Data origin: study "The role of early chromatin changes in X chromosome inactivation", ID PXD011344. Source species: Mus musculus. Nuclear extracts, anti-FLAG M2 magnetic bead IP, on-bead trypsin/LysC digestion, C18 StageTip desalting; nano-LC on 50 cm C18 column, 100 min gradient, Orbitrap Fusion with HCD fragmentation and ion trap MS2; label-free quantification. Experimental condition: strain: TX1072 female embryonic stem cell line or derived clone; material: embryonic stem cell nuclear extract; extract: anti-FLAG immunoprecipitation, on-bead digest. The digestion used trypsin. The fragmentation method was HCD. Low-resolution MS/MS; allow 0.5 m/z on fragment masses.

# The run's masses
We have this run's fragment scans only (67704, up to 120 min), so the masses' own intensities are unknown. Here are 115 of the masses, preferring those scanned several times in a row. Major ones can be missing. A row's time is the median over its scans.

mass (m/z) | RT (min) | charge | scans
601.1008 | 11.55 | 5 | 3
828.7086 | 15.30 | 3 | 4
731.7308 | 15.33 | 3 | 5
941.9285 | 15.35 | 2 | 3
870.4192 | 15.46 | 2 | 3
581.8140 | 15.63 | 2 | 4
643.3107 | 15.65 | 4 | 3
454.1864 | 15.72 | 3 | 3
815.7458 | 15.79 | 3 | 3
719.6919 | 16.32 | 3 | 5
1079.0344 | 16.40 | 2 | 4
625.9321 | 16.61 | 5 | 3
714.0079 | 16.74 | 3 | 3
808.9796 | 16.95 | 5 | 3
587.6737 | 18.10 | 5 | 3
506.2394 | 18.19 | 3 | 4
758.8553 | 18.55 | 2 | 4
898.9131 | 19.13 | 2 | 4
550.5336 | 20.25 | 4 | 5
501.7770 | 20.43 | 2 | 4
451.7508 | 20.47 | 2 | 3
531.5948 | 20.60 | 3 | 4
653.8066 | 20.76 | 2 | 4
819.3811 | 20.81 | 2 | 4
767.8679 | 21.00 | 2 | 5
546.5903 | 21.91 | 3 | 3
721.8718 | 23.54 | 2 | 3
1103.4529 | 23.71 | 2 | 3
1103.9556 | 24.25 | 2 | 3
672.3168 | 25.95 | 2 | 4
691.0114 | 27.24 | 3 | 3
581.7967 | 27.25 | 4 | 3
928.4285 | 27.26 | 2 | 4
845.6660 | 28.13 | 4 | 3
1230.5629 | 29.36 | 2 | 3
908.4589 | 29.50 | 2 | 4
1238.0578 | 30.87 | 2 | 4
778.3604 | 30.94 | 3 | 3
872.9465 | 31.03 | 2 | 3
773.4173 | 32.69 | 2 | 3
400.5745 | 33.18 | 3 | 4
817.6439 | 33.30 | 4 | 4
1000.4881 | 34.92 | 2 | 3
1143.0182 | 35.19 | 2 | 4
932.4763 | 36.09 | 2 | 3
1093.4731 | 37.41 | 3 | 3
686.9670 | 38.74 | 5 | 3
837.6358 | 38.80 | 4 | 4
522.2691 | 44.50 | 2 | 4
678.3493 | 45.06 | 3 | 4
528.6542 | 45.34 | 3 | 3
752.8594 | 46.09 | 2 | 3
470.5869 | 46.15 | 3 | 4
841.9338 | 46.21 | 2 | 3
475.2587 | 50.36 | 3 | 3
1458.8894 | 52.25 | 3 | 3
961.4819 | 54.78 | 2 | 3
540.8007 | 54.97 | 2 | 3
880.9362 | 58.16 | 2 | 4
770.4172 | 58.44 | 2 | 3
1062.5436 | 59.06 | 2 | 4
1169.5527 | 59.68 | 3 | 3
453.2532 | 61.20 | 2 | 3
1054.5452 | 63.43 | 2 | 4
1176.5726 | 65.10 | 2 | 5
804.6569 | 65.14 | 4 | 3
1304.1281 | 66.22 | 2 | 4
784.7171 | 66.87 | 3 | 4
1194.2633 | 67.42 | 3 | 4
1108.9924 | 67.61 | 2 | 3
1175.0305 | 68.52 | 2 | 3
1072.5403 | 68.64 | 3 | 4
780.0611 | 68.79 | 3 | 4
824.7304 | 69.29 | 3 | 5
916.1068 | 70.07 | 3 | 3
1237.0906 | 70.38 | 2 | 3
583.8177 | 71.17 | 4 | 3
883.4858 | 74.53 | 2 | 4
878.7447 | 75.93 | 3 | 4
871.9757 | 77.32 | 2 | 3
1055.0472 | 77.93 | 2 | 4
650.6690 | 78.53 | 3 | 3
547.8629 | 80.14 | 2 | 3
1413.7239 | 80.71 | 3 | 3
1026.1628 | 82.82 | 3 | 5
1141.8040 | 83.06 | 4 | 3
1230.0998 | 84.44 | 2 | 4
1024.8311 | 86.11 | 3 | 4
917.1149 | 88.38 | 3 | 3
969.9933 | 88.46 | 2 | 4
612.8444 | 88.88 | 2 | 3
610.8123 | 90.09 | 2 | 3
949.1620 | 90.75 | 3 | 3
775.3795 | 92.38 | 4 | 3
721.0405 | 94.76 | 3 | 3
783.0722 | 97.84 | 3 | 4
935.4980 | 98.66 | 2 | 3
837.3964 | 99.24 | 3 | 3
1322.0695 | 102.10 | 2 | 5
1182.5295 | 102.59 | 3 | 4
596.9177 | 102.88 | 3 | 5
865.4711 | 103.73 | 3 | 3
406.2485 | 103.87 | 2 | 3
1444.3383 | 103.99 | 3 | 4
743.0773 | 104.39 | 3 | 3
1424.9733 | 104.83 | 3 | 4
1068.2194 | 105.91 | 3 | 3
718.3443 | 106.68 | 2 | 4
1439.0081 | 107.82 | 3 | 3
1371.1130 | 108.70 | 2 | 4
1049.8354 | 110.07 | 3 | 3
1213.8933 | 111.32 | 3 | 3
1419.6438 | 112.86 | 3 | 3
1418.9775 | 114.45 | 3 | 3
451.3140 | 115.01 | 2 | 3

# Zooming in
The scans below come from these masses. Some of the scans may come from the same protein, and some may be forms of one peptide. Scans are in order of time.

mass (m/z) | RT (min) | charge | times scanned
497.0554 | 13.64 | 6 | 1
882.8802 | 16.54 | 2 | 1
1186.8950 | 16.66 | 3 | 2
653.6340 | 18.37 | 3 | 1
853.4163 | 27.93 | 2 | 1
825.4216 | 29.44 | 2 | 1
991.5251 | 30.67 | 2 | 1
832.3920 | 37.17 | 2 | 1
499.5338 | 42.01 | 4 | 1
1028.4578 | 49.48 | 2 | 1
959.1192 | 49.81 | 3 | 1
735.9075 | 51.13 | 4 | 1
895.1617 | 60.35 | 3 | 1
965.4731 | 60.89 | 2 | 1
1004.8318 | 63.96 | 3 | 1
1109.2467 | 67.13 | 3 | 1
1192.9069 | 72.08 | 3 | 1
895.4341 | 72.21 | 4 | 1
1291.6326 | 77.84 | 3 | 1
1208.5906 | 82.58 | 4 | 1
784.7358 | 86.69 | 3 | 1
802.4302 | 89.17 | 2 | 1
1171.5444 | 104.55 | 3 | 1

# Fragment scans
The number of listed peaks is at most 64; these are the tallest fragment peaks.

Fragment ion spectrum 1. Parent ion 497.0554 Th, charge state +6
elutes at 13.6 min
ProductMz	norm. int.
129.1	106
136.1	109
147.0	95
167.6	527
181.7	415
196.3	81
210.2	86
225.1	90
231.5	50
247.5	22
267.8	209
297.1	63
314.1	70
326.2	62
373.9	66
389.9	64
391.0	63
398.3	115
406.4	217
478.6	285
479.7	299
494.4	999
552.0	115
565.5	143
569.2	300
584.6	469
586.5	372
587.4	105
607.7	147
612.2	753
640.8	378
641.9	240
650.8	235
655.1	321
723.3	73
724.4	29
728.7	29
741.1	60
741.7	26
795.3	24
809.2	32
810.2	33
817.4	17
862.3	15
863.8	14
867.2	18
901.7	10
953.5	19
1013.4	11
Possible sequences:
1. HSHGDGGNRHGDGGRHGDGYRYPESGSR [90%]
Peak annotations: immonium Y at 136.1, b3^2 at 181.7, b4^2 at 210.2, b2 at 225.1, b5^2 at 267.8, y7^2 at 398.3, y4 at 406.4, p-H2O^6 at 494.4, y15^3 at 565.5, y16^3 at 584.6, y10^2 at 586.5, y7 at 795.3

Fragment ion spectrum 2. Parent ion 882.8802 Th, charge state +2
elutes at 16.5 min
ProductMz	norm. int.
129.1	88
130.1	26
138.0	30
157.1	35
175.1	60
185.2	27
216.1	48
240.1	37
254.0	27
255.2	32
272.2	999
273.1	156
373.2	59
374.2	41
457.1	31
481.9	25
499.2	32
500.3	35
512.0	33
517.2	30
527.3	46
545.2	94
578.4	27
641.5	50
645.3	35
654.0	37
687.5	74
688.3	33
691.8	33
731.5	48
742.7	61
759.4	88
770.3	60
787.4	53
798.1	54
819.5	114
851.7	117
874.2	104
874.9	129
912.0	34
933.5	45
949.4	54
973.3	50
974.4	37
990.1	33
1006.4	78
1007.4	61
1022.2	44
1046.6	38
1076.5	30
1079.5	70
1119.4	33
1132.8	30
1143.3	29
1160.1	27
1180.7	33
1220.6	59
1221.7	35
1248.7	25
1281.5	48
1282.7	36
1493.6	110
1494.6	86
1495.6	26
Possible sequences:
1. KEDGDTICSGPGMSDPR [99%]
Peak annotations: y1-H2O at 157.1, y1 at 175.1, b2-H2O at 240.1, y2-NH3 at 255.2, y2 at 272.2, b3 at 373.2, y4-NH3 at 457.1, a5 at 517.2, b5-H2O at 527.3, b5 at 545.2, y6-NH3 at 645.3, y7 or b7 at 759.4, b9 at 949.4, y12 at 1220.6, y12 iso1 at 1221.7, b15 at 1493.6, b15 iso1 at 1494.6

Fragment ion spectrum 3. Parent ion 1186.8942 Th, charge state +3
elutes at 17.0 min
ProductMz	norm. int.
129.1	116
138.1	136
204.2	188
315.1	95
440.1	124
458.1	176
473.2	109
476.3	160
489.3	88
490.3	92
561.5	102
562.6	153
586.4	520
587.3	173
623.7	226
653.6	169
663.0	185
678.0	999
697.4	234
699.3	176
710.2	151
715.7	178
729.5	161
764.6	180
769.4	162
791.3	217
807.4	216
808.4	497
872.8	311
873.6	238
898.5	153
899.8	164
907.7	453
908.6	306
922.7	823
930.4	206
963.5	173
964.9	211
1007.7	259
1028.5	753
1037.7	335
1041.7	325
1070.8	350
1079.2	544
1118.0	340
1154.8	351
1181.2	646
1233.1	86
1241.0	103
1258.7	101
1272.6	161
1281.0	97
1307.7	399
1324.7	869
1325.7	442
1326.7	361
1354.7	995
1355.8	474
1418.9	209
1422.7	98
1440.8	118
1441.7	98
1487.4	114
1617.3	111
Possible sequences:
1. SEGTTPEKNAASQQDAVTEGAMPAATGKDQPPSTGK isolated at M+1 [85%]
Peak annotations: y1-H2O at 129.1, y2 at 204.2, b5-H2O at 458.1, b9^2 at 473.2, b5 at 476.3, y5 at 489.3, y6 at 586.4, y14^2 at 678.0, y7-NH3 at 697.4, b14^2 at 715.7, y17^2 at 807.4, b16^2 at 808.4, y19^2 at 922.7, y21^2 at 1007.7, b26^2 or y26^2 at 1272.6, y27^2 at 1307.7, y14 at 1354.7, y14 iso1 at 1355.8, b29^2 at 1422.7

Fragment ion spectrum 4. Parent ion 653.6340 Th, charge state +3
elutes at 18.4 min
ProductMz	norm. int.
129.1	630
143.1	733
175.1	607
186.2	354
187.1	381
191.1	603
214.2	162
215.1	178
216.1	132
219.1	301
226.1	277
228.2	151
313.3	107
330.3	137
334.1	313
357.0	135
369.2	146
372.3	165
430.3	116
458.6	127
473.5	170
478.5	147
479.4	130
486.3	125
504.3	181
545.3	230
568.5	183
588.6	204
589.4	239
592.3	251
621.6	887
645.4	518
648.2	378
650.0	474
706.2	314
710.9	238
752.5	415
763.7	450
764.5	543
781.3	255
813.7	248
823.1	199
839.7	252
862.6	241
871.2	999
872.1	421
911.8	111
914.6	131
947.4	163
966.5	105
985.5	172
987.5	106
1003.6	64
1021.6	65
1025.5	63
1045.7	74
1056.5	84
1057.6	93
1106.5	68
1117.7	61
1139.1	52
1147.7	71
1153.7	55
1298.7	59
Possible sequences:
1. SMDVDLNQAHMEDTPKK [99%]
Peak annotations: y1-H2O at 129.1, a2 at 191.1, b2 at 219.1, b3 at 334.1, y3 at 372.3, y4 at 473.5, y5 at 588.6, b11^2 at 621.6, y11^2 at 650.0, y12^2 at 706.2, y13^2 at 763.7, y14^2 at 813.7, y15^2 at 871.2, y8 at 985.5, y9 at 1056.5, y11 at 1298.7

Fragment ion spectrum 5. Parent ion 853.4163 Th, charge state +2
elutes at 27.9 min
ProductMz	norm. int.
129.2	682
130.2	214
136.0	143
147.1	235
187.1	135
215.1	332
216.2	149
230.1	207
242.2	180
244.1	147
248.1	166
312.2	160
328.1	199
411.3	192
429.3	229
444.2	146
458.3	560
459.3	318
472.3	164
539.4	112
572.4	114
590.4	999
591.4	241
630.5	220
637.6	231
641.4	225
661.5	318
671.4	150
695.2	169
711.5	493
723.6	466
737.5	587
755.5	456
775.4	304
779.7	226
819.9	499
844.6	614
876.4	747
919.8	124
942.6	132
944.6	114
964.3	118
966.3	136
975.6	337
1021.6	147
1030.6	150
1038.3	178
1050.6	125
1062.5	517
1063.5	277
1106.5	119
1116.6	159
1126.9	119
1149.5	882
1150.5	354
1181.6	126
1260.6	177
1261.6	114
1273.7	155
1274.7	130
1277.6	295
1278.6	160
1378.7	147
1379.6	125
Possible sequences:
1. VDLTQSSVTNAPSGSDK [99%]
Peak annotations: y1-H2O at 129.2, y1 at 147.1, a2 at 187.1, b2 at 215.1, b3 at 328.1, b4-H2O at 411.3, b4 at 429.3, b5-H2O at 539.4, y6-H2O at 572.4, y6 at 590.4, y6 iso1 at 591.4, y13-H2O^2 at 630.5, y7 at 661.5, y8 at 775.4, p-H2O^2 at 844.6, y9 at 876.4, y10 at 975.6, y11 at 1062.5, y11 iso1 at 1063.5, b11 at 1116.6, y12 at 1149.5, y12 iso1 at 1150.5, y13 at 1277.6, y13 iso1 at 1278.6, y14 at 1378.7, y14 iso1 at 1379.6

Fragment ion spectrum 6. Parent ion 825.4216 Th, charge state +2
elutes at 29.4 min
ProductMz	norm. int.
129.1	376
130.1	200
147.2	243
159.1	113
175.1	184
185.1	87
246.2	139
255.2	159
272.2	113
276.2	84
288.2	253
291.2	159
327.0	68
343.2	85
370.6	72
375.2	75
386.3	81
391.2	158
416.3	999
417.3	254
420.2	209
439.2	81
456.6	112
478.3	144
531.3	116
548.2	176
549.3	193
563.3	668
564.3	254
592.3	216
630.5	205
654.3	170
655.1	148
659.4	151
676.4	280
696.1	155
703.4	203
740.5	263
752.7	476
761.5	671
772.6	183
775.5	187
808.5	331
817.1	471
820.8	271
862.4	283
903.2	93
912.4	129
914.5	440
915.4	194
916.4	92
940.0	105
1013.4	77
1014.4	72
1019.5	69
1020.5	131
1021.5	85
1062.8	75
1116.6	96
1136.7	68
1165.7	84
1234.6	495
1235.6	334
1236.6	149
Possible sequences:
1. KFEEEELDDVLRK [80%]
2. KFEEEELDVDLRK [10%]
Peak annotations, taking the likeliest candidate: y1-H2O at 129.1, y1 at 147.2, b2 at 276.2, y3 at 416.3, y3 iso1 at 417.3, y5 at 630.5, b12^2 or y12-H2O^2 at 752.7, y12^2 at 761.5, b6-NH3 at 775.5, b8 at 1020.5, b8 iso1 at 1021.5, y9 at 1116.6, b10 at 1234.6, b10 iso1 at 1235.6

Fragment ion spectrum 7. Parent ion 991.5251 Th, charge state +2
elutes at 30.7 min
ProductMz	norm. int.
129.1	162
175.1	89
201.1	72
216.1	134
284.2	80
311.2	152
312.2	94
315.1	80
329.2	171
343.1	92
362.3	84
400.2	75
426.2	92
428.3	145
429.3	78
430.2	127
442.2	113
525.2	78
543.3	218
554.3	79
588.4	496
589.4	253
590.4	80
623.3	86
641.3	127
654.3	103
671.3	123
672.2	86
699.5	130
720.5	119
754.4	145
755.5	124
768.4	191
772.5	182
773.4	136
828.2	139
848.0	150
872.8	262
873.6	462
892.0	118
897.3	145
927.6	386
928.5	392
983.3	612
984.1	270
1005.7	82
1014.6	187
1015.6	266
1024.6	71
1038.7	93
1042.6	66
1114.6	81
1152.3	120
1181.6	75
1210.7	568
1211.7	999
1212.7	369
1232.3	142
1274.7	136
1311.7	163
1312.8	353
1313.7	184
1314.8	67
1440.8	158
Possible sequences:
1. LSQVN(+0.98)GATPVSPIEPESKK [95%]
Peak annotations: y1-H2O at 129.1, b2 at 201.1, b3-H2O at 311.2, b3 at 329.2, y3 at 362.3, a4 at 400.2, b4 at 428.3, b5-H2O at 525.2, b5 at 543.3, y5 at 588.4, y5 iso1 at 589.4, b7-NH3 at 654.3, b7 at 671.3, y6-H2O at 699.5, y14^2 at 720.5, b8-H2O at 754.4, b8 at 772.5, y8 at 927.6, y9 at 1014.6, y11 at 1210.7, y12 at 1311.7

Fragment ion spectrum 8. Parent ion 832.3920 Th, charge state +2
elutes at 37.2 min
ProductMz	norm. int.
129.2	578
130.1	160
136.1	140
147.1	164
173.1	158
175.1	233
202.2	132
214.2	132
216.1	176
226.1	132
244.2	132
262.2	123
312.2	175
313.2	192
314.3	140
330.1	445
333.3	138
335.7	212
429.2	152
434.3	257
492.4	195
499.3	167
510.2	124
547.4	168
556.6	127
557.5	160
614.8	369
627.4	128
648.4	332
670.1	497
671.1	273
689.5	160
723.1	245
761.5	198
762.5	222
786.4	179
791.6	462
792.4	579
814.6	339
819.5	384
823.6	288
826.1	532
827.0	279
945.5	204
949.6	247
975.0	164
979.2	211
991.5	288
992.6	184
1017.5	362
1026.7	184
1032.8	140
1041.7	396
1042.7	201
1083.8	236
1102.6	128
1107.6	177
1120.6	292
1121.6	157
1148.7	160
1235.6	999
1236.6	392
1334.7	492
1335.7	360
Possible sequences:
1. NSQVDEDDITLTASR [99%]
Peak annotations: y1 at 175.1, b2 at 202.2, y2-H2O at 244.2, y2 at 262.2, b3-H2O at 312.2, b3-NH3 at 313.2, b3 at 330.1, y3 at 333.3, b4 at 429.2, y4 at 434.3, y5 at 547.4, y6 at 648.4, y7 at 761.5, p-H2O^2 at 823.6, y9 at 991.5, y9 iso1 at 992.6, y10-H2O at 1102.6, y10 at 1120.6, y10 iso1 at 1121.6, y11 at 1235.6, y11 iso1 at 1236.6, y12 at 1334.7, y12 iso1 at 1335.7

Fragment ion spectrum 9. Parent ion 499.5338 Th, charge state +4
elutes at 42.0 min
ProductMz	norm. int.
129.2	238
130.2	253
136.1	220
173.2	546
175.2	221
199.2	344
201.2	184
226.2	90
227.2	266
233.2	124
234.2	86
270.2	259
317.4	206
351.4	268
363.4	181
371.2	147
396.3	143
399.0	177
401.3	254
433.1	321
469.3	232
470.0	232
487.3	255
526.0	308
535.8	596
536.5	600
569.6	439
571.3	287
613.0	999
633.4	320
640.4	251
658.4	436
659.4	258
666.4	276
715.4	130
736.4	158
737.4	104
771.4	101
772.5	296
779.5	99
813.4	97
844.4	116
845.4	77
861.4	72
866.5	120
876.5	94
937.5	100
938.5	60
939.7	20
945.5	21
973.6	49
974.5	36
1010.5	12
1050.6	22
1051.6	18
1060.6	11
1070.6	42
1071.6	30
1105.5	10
Possible sequences:
1. RLPFGSLSSLASLHKPER [99%]
Peak annotations: a1 at 129.2, y1 at 175.2, y3^2 at 201.2, b2 at 270.2, y3 at 401.3, y8^2 at 469.3, y9^2 at 526.0, y10^2 at 569.6, b5 at 571.3, y11^2 at 613.0, b6-H2O at 640.4, b6 at 658.4, y5 at 666.4, b7 at 771.4, y6 at 779.5, y7 at 866.5, y8 at 937.5, y8 iso1 at 938.5, b9 at 945.5, y9 at 1050.6, y9 iso1 at 1051.6

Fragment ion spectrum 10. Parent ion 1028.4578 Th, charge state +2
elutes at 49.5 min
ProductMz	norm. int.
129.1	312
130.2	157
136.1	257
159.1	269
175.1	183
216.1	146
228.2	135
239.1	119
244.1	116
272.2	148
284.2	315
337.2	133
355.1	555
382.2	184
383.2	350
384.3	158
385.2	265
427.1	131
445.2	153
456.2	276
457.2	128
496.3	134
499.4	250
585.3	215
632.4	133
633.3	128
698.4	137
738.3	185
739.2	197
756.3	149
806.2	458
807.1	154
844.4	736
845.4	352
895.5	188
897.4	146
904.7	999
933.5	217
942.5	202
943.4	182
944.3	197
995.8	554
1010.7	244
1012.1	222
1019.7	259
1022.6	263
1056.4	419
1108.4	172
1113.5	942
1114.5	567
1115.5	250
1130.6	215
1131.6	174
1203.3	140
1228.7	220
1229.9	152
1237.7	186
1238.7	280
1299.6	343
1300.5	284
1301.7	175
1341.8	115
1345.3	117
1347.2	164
Possible sequences:
1. GGGDSAPTLWGPDPDQNGASR isolated at M+1 [65%]
2. GGGDSAPTLWGPDPDQN(+0.98)GASR [20%]
Peak annotations, taking the likeliest candidate: immonium W at 159.1, y1 at 175.1, y2-H2O at 244.1, b6-H2O at 427.1, b6 at 445.2, y6 at 632.4, b9-H2O at 738.3, b9 at 756.3, y15^2 at 806.2, y8 at 844.4, y8 iso1 at 845.4, y10 at 1056.4, y11 at 1113.5, y11 iso1 at 1114.5, y12 at 1299.6, y12 iso1 at 1300.5

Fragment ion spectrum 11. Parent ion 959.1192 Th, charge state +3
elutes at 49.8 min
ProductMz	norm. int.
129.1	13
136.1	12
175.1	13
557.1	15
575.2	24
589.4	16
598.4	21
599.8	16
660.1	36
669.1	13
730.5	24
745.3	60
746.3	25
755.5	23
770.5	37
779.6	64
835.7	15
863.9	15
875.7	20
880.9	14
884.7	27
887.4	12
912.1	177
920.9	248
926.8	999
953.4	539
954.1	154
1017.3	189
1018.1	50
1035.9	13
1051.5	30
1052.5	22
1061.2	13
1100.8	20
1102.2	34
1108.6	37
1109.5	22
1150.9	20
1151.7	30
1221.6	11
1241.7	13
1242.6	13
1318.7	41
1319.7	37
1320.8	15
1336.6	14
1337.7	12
Possible sequences:
1. ESSRDTS(+79.97)PVRSFQPLGPGYGISQSSR [75%]
2. ESSRDTSPVRS(+79.97)FQPLGPGYGISQSSR [5%]
Peak annotations, taking the likeliest candidate: immonium Y at 136.1, b5 at 575.2, b10^2 at 598.4, b13-H3PO4^2 at 730.5, b7-H3PO4 at 745.3, b7-H3PO4 iso1 at 746.3, b13-H2O^2 at 770.5, b13^2 at 779.6, b15^2 at 884.7, p-H3PO4^3 at 926.8, p-H2O^3 at 953.4, y19^2 at 1017.3, y21-H3PO4^2 at 1102.2, y11 at 1108.6, y11 iso1 at 1109.5, y13 at 1318.7, y13 iso1 at 1319.7

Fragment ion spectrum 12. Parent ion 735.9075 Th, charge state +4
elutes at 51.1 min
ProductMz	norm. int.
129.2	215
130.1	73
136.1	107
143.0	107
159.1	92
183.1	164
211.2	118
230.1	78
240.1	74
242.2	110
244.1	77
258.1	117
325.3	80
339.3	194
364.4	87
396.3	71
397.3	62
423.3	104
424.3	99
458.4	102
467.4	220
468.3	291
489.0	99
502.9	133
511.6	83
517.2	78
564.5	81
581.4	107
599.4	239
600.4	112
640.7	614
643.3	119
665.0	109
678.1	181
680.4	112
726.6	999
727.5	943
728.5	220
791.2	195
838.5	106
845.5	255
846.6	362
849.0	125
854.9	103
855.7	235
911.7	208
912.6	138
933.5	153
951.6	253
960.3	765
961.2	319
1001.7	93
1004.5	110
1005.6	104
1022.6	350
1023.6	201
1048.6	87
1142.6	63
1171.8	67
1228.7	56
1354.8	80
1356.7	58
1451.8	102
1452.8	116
Possible sequences:
1. AASIKQPPGTAPLQEPPDSSLQPLLKEK [99%]
Peak annotations: y1-H2O at 129.2, b2 at 143.0, b3 at 230.1, b4-H2O at 325.3, y6^2 at 364.4, y4 at 517.2, b6-H2O at 581.4, b6 at 599.4, b6 iso1 at 600.4, y17^3 at 640.7, y12^2 at 678.1, y13^2 at 726.6, y6 at 727.5, y6 iso1 at 728.5, y14^2 at 791.2, y7-NH3 at 838.5, y15^2 at 854.9, y16^2 at 911.7, b10-H2O at 933.5, y17^2 at 960.3, b11 at 1022.6, b11 iso1 at 1023.6, y10 at 1142.6, y22^2 at 1171.8, y12 at 1354.8, y25^2 at 1356.7, y13 at 1451.8, y13 iso1 at 1452.8

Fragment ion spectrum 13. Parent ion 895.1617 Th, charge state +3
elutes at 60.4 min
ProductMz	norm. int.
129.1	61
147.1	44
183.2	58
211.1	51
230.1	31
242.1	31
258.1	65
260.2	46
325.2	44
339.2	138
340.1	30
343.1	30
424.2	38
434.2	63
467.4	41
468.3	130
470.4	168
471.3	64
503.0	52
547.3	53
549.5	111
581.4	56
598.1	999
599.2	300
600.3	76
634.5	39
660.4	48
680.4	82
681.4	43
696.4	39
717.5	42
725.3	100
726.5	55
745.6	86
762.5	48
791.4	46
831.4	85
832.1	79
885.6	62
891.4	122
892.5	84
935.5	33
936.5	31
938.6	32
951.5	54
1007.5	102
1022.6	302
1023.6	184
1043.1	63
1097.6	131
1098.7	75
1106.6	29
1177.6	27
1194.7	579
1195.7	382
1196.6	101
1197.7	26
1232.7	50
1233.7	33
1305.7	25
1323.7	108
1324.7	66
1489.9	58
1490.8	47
Compared with scan 12, the neutral mass is about 257.14 Da lighter. Shared peaks include that scan's b3 and b11. Moved by the same mass, divided by the ion's charge: that scan's y4 to 260.2 (y2 here), y6 to 470.4 (y4 here), y10 to 885.6 (y8 here), y12 to 1097.6 (y10 here), y12^2 to 549.5 (y10^2 here).
Possible sequences:
1. AASIKQPPGTAPLQEPPDSSLQPLLK [99%]
Peak annotations: y1-H2O at 129.1, y1 at 147.1, b3 at 230.1, y2-H2O at 242.1, y2 at 260.2, b4-H2O at 325.2, b4 at 343.1, y4 at 470.4, b5 at 471.3, y10^2 at 549.5, y11^2 at 598.1, b7 at 696.4, y13-H2O^2 at 717.5, b15^2 at 745.6, y15^2 at 831.4, y8 at 885.6, b18-NH3^2 or b18-H2O^2 at 891.4, b10 at 951.5, b11 at 1022.6, b11 iso1 at 1023.6, y20^2 at 1043.1, y10 at 1097.6, y10 iso1 at 1098.7, y11-NH3 at 1177.6, y11 at 1194.7, y11 iso1 at 1195.7, b13 at 1232.7, b13 iso1 at 1233.7, y12-H2O at 1305.7, y12 at 1323.7, y12 iso1 at 1324.7, b15 at 1489.9, b15 iso1 at 1490.8

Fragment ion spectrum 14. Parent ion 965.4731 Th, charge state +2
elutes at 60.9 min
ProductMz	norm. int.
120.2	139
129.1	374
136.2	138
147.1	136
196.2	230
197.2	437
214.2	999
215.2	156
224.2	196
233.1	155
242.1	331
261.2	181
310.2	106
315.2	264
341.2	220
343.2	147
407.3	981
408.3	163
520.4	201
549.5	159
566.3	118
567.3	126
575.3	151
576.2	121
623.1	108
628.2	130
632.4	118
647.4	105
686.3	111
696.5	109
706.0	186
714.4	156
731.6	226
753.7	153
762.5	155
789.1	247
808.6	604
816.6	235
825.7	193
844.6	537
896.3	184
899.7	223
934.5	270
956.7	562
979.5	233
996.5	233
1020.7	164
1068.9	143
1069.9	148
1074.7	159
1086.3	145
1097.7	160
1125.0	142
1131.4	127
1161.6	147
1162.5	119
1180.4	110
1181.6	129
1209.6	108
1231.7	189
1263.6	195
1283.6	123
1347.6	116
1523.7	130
Possible sequences:
1. KGEPGPPDCDGPLFLPYK [99%]
Peak annotations: immonium F at 120.2, y1-H2O at 129.1, immonium Y at 136.2, y1 at 147.1, y2 at 310.2, b3 at 315.2, y3 at 407.3, y3 iso1 at 408.3, y4 at 520.4, b6 at 566.3, b13^2 at 632.4, b14^2 at 706.0, y13^2 at 731.6, y6-H2O or b15^2 at 762.5, y15^2 at 808.6, y8 at 934.5, p-H2O^2 at 956.7, b10-NH3 at 979.5, b10 at 996.5, b13 at 1263.6, b15 at 1523.7

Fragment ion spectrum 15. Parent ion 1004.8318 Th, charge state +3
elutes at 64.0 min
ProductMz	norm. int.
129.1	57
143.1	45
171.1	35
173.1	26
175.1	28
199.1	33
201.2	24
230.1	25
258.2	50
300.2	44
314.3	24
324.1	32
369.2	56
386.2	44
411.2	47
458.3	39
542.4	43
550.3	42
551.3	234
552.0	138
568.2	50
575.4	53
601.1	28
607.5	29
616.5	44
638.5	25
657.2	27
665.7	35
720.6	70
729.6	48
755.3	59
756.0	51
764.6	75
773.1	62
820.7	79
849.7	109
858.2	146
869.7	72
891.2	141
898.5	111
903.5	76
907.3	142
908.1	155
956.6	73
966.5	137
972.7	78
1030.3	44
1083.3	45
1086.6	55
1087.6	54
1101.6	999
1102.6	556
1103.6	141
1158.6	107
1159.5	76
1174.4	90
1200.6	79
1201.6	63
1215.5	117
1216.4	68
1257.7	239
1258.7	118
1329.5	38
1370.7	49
Possible sequences:
1. QEQLS(+79.97)PRGQAGPPESLGVPTAQETSVLR [95%]
Peak annotations: y1 at 175.1, a2 at 230.1, b2 at 258.2, b3 at 386.2, b7-H3PO4^2 at 411.2, y10^2 at 551.3, y5 at 575.4, y11^2 at 601.1, b12-H3PO4^2 at 616.5, b15-H3PO4^2 at 773.1, b17-H3PO4^2 at 858.2, y17^2 at 891.2, y8 at 903.5, b17^2 or b18-H3PO4^2 at 907.3, y10 at 1101.6, y10 iso1 at 1102.6, b10-NH3 at 1158.6, b10-NH3 iso1 at 1159.5, y23^2 at 1174.4, y11 at 1200.6, y11 iso1 at 1201.6, b11-NH3 at 1215.5, b11-NH3 iso1 at 1216.4, y12 at 1257.7, y12 iso1 at 1258.7

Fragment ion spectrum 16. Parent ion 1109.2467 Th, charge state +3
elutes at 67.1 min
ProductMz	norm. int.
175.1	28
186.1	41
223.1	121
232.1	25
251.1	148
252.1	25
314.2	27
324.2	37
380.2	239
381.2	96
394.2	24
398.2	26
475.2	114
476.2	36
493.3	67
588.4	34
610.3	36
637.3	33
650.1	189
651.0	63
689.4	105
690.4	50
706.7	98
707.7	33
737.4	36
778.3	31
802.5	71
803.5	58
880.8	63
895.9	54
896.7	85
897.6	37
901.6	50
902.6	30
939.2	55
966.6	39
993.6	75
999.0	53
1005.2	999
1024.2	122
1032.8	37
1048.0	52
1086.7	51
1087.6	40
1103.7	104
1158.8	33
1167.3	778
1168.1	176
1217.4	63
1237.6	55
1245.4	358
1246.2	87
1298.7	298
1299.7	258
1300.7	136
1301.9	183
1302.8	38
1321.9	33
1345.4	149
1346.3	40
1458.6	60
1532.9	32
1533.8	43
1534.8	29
Possible sequences:
1. GQAGPPESLGVPTAQETSVLRGTALGSATSGSITK [90%]
Peak annotations: b2 at 186.1, b4 at 314.2, b5-NH3 at 394.2, b7 at 637.3, b11 at 993.6, y31^3 at 1005.2, y32^3 or y21-NH3^2 at 1024.2, y21^2 at 1032.8, y24^2 at 1167.3, y26^2 at 1245.4, y27^2 at 1301.9, y28^2 at 1345.4, y30^2 at 1458.6

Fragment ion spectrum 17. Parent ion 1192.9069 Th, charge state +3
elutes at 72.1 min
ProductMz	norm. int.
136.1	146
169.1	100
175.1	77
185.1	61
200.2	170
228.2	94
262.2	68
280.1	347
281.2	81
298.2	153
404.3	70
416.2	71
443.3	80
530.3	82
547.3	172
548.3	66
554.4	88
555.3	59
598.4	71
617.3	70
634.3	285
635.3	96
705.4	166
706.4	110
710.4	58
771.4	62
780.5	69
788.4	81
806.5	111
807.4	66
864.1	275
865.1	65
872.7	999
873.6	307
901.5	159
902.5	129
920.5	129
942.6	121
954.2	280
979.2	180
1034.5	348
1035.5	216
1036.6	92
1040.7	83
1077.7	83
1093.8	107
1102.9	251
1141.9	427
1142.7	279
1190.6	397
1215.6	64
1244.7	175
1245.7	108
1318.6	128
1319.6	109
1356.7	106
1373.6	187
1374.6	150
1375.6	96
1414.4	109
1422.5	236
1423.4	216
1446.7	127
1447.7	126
Possible sequences:
1. NIPGFNNSGNISSAPVTYPSIGAQGVNNTASGNNSR [99%]
Peak annotations: immonium Y at 136.1, y1 at 175.1, a2 at 200.2, b2 at 228.2, y2 at 262.2, y5-NH3 at 530.3, y5 at 547.3, y5 iso1 at 548.3, y6-NH3 at 617.3, y6 at 634.3, y6 iso1 at 635.3, y7 at 705.4, y16^2 at 780.5, y8-H2O at 788.4, y8 at 806.5, y8 iso1 at 807.4, y18^2 at 872.7, b9 at 901.5, y9 at 920.5, y19^2 at 954.2, y10 at 1034.5, y10 iso1 at 1035.5, y22-H2O^2 at 1093.8, y22^2 at 1102.9, y12 at 1190.6, b12 at 1215.6, y13 at 1318.6, y13 iso1 at 1319.6, b14-NH3 at 1356.7, b14 at 1373.6, b14 iso1 at 1374.6, y15 at 1446.7, y15 iso1 at 1447.7

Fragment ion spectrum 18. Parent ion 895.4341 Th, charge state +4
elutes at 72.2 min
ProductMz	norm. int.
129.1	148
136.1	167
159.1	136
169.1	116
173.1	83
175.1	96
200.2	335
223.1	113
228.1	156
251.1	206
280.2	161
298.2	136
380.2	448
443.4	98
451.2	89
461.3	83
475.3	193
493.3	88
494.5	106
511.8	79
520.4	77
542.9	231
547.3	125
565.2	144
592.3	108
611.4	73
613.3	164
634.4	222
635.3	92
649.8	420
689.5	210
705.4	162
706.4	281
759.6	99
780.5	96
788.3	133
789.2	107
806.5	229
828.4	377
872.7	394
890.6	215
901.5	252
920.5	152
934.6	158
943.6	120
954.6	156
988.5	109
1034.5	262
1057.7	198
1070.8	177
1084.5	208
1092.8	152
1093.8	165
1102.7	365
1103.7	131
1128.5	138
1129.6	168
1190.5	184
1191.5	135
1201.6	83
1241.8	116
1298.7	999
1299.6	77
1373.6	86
Possible sequences:
1. NIPGFNNSGNISSAPVTYPSIGAQGVNNTASGNNSR isolated at M+2 [90%]
Peak annotations: immonium Y at 136.1, y1 at 175.1, a2 at 200.2, b2 at 228.1, y5 at 547.3, y6 at 634.4, y6 iso1 at 635.3, y7 at 705.4, y16^2 at 780.5, y8 at 806.5, y18^2 at 872.7, p-H2O^4 at 890.6, b9 at 901.5, y9 at 920.5, y10 at 1034.5, y22-H2O^2 at 1093.8, y22^2 at 1102.7, b11 at 1128.5, y12 at 1190.5, y12 iso1 at 1191.5, b14 at 1373.6

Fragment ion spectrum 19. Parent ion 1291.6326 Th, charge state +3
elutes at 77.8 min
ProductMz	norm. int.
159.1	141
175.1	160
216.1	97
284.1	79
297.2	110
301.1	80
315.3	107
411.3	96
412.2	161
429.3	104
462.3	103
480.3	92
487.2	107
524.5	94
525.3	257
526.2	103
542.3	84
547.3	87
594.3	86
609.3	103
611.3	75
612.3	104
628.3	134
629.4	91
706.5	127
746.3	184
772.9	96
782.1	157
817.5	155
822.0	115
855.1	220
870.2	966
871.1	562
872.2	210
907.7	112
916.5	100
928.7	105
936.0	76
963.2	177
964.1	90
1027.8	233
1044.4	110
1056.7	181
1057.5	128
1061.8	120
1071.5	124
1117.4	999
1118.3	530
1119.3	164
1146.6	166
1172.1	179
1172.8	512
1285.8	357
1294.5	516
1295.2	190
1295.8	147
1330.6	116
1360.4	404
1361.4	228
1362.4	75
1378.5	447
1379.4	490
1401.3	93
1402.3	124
Possible sequences:
1. QSVNISLSGCQPAPEGYSPTLQWQQQQVAHFSTVR isolated at M+1 [60%]
2. QSVNISLSGCQPAPEGYSPTLQWQQ(+0.98)QQVAHFSTVR [10%]
3. QSVNISLSGCQPAPEGYSPTLQ(+0.98)WQQQQVAHFSTVR [10%]
4. QSVNISLSGCQPAPEGYSPTLQWQ(+0.98)QQQVAHFSTVR [5%]
Peak annotations, taking the likeliest candidate: immonium W at 159.1, y1 at 175.1, b2 at 216.1, b3-H2O at 297.2, b3 at 315.3, b4-H2O at 411.3, b4-NH3 at 412.2, b4 at 429.3, y4 at 462.3, b5-NH3 at 525.3, b5-NH3 iso1 at 526.2, b5 at 542.3, y5 at 609.3, b6-H2O at 611.3, b6-NH3 at 612.3, y6 at 746.3, y7 at 817.5, y8 at 916.5, y15^2 at 928.7, y17^2 at 1027.8, y9 or y28^3 at 1044.4, b21-H2O^2 at 1056.7, y18^2 at 1071.5, b11 at 1117.4, b11 iso1 at 1118.3, y10 at 1172.8, y22^2 at 1294.5, y24^2 at 1378.5

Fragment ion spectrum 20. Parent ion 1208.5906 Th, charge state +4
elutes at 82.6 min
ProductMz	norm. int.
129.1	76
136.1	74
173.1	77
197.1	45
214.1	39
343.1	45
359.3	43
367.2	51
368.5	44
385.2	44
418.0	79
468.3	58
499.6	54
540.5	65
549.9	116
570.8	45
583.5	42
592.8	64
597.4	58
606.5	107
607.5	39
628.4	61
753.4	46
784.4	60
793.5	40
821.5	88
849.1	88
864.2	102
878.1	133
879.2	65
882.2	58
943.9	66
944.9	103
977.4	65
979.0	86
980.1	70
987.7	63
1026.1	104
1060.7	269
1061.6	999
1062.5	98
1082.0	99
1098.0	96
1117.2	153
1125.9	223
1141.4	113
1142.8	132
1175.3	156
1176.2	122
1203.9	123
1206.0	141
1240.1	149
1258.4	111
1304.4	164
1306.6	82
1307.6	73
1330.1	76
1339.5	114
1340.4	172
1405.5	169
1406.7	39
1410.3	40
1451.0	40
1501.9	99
Possible sequences: unknown

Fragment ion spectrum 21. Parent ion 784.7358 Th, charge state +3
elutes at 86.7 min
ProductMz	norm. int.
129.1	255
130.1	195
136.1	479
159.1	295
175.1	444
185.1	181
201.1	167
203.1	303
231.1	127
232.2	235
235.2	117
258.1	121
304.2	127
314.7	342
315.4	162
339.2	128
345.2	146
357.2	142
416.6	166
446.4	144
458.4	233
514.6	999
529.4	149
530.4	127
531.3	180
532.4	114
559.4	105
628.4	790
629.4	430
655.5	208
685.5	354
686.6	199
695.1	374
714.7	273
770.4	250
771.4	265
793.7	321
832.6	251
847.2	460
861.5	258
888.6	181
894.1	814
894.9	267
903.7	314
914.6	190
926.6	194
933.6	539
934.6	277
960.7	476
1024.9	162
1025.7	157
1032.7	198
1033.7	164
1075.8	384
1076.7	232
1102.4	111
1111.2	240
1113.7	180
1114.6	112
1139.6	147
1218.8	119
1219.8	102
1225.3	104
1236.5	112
Possible sequences:
1. MATENLEETDWVTFGVILRK [99%]
Peak annotations: y1-H2O at 129.1, immonium W at 159.1, a2 at 175.1, b2-H2O at 185.1, b2 at 203.1, b3 at 304.2, y5^2 at 314.7, y4 at 529.4, y5 at 628.4, y5 iso1 at 629.4, y6 at 685.5, y6 iso1 at 686.6, b7-H2O at 771.4, y7 at 832.6, y14^2 at 847.2, y15^2 at 903.7, y8 at 933.6, y8 iso1 at 934.6, y16^2 at 960.7, y9 at 1032.7, y9 iso1 at 1033.7, y18^2 at 1075.8, y19^2 at 1111.2, y10 at 1218.8, y10 iso1 at 1219.8

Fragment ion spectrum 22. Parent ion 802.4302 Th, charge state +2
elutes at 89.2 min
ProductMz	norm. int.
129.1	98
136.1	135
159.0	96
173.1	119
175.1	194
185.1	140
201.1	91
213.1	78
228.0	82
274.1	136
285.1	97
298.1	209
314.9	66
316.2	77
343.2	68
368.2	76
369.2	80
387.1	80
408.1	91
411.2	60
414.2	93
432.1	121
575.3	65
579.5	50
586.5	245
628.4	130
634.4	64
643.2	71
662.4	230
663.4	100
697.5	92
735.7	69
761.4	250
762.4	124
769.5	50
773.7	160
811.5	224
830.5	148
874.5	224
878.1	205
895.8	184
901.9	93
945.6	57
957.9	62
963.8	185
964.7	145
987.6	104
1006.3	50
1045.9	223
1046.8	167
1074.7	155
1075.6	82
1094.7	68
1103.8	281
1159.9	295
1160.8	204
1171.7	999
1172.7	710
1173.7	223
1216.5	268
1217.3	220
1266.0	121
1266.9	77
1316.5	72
Possible sequences:
1. ASSGEPSLLVSWLTR isolated at M+1 [99%]
Peak annotations: y1 at 175.1, b3-H2O at 228.0, b4-H2O at 285.1, b5-H2O at 414.2, b5 at 432.1, y4 at 575.3, y10^2 at 586.5, y5 at 662.4, y5 iso1 at 663.4, y6 at 761.4, y6 iso1 at 762.4, y7 at 874.5, y8 at 987.6, y9 at 1074.7, y9 iso1 at 1075.6, y10 at 1171.7, y10 iso1 at 1172.7

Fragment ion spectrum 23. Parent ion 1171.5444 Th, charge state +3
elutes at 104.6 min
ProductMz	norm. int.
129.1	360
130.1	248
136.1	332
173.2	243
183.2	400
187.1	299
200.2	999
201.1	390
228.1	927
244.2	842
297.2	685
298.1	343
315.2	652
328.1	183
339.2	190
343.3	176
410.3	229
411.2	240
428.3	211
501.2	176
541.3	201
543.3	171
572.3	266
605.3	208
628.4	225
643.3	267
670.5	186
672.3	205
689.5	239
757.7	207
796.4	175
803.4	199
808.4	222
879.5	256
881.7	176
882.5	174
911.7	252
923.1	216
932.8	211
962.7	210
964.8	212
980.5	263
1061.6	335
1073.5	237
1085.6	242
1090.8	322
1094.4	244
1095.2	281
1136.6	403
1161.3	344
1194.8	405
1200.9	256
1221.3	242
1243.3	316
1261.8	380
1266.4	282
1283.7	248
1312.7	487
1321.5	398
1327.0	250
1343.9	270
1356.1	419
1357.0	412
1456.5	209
Possible sequences: no reliable match

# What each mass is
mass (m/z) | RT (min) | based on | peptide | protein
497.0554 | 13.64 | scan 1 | HSHGDGGNRHGDGGRHGDGYRYPESGSR | Ddx42
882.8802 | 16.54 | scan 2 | KEDGDTICSGPGMSDPR | Clasp2
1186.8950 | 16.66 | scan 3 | SEGTTPEKNAASQQDAVTEGAMPAATGKDQPPSTGK isolated at M+1 | Mybbp1a
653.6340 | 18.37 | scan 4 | SMDVDLNQAHMEDTPKK | Melk
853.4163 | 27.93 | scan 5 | VDLTQSSVTNAPSGSDK | Jmjd1c
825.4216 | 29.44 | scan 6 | KFEEEELDDVLRK (uncertain) | Jmjd1c, if the peptide is right
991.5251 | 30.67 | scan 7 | LSQVN(+0.98)GATPVSPIEPESKK | Mybbp1a
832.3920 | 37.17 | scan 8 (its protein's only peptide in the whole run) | NSQVDEDDITLTASR | Cep192 (rests on one peptide)
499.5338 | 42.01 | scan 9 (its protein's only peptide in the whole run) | RLPFGSLSSLASLHKPER | Rnf169 (rests on one peptide)
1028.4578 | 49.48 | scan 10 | GGGDSAPTLWGPDPDQNGASR isolated at M+1 (uncertain) | Cep250
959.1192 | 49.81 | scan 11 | ESSRDTS(+79.97)PVRSFQPLGPGYGISQSSR (site uncertain) | Clasp2
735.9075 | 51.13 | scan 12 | AASIKQPPGTAPLQEPPDSSLQPLLKEK | Mcm10
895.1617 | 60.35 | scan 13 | AASIKQPPGTAPLQEPPDSSLQPLLK | Mcm10
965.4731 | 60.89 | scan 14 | KGEPGPPDCDGPLFLPYK | Rrbp1
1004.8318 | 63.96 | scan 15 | QEQLS(+79.97)PRGQAGPPESLGVPTAQETSVLR | Ncor2
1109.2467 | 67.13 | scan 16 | GQAGPPESLGVPTAQETSVLRGTALGSATSGSITK | Ncor2
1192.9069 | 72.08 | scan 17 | NIPGFNNSGNISSAPVTYPSIGAQGVNNTASGNNSR | Ddx42
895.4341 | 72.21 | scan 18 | NIPGFNNSGNISSAPVTYPSIGAQGVNNTASGNNSR isolated at M+2 | Ddx42
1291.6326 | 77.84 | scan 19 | QSVNISLSGCQPAPEGYSPTLQWQQQQVAHFSTVR isolated at M+1 (modification uncertain) | Gemin2
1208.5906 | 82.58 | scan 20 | unassigned | -
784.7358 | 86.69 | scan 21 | MATENLEETDWVTFGVILRK | Mcm10
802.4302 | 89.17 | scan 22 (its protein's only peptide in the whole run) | ASSGEPSLLVSWLTR isolated at M+1 | Cnksr3 (rests on one peptide)
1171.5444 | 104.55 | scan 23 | unassigned | -

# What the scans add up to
- Scans 1, 17 and 18: 2 peptides of ATP-dependent RNA helicase DDX42 (Ddx42, Q810A7). These scans cover residues 763-798 and 820-847 of its 929 residues.
- Scans 2 and 11: 2 peptides of CLIP-associating protein 2 (Clasp2, Q8BRT1). These scans cover residues 541-566 and 961-977 of its 1286 residues.
- Scans 3 and 7: 2 peptides of Myb-binding protein 1A (Mybbp1a, Q7TPV4). These scans cover residues 1187-1222 and 1270-1288 of its 1344 residues.
- Scans 12, 13 and 21: 3 peptides of Protein MCM10 homolog (Mcm10, Q0VBD2). These scans cover residues 132-159 and 300-319 of its 885 residues.
- Scans 15 and 16: 2 peptides of Nuclear receptor corepressor 2 (Ncor2, F8VQL9). These scans cover residues 1175-1216 of its 2507 residues.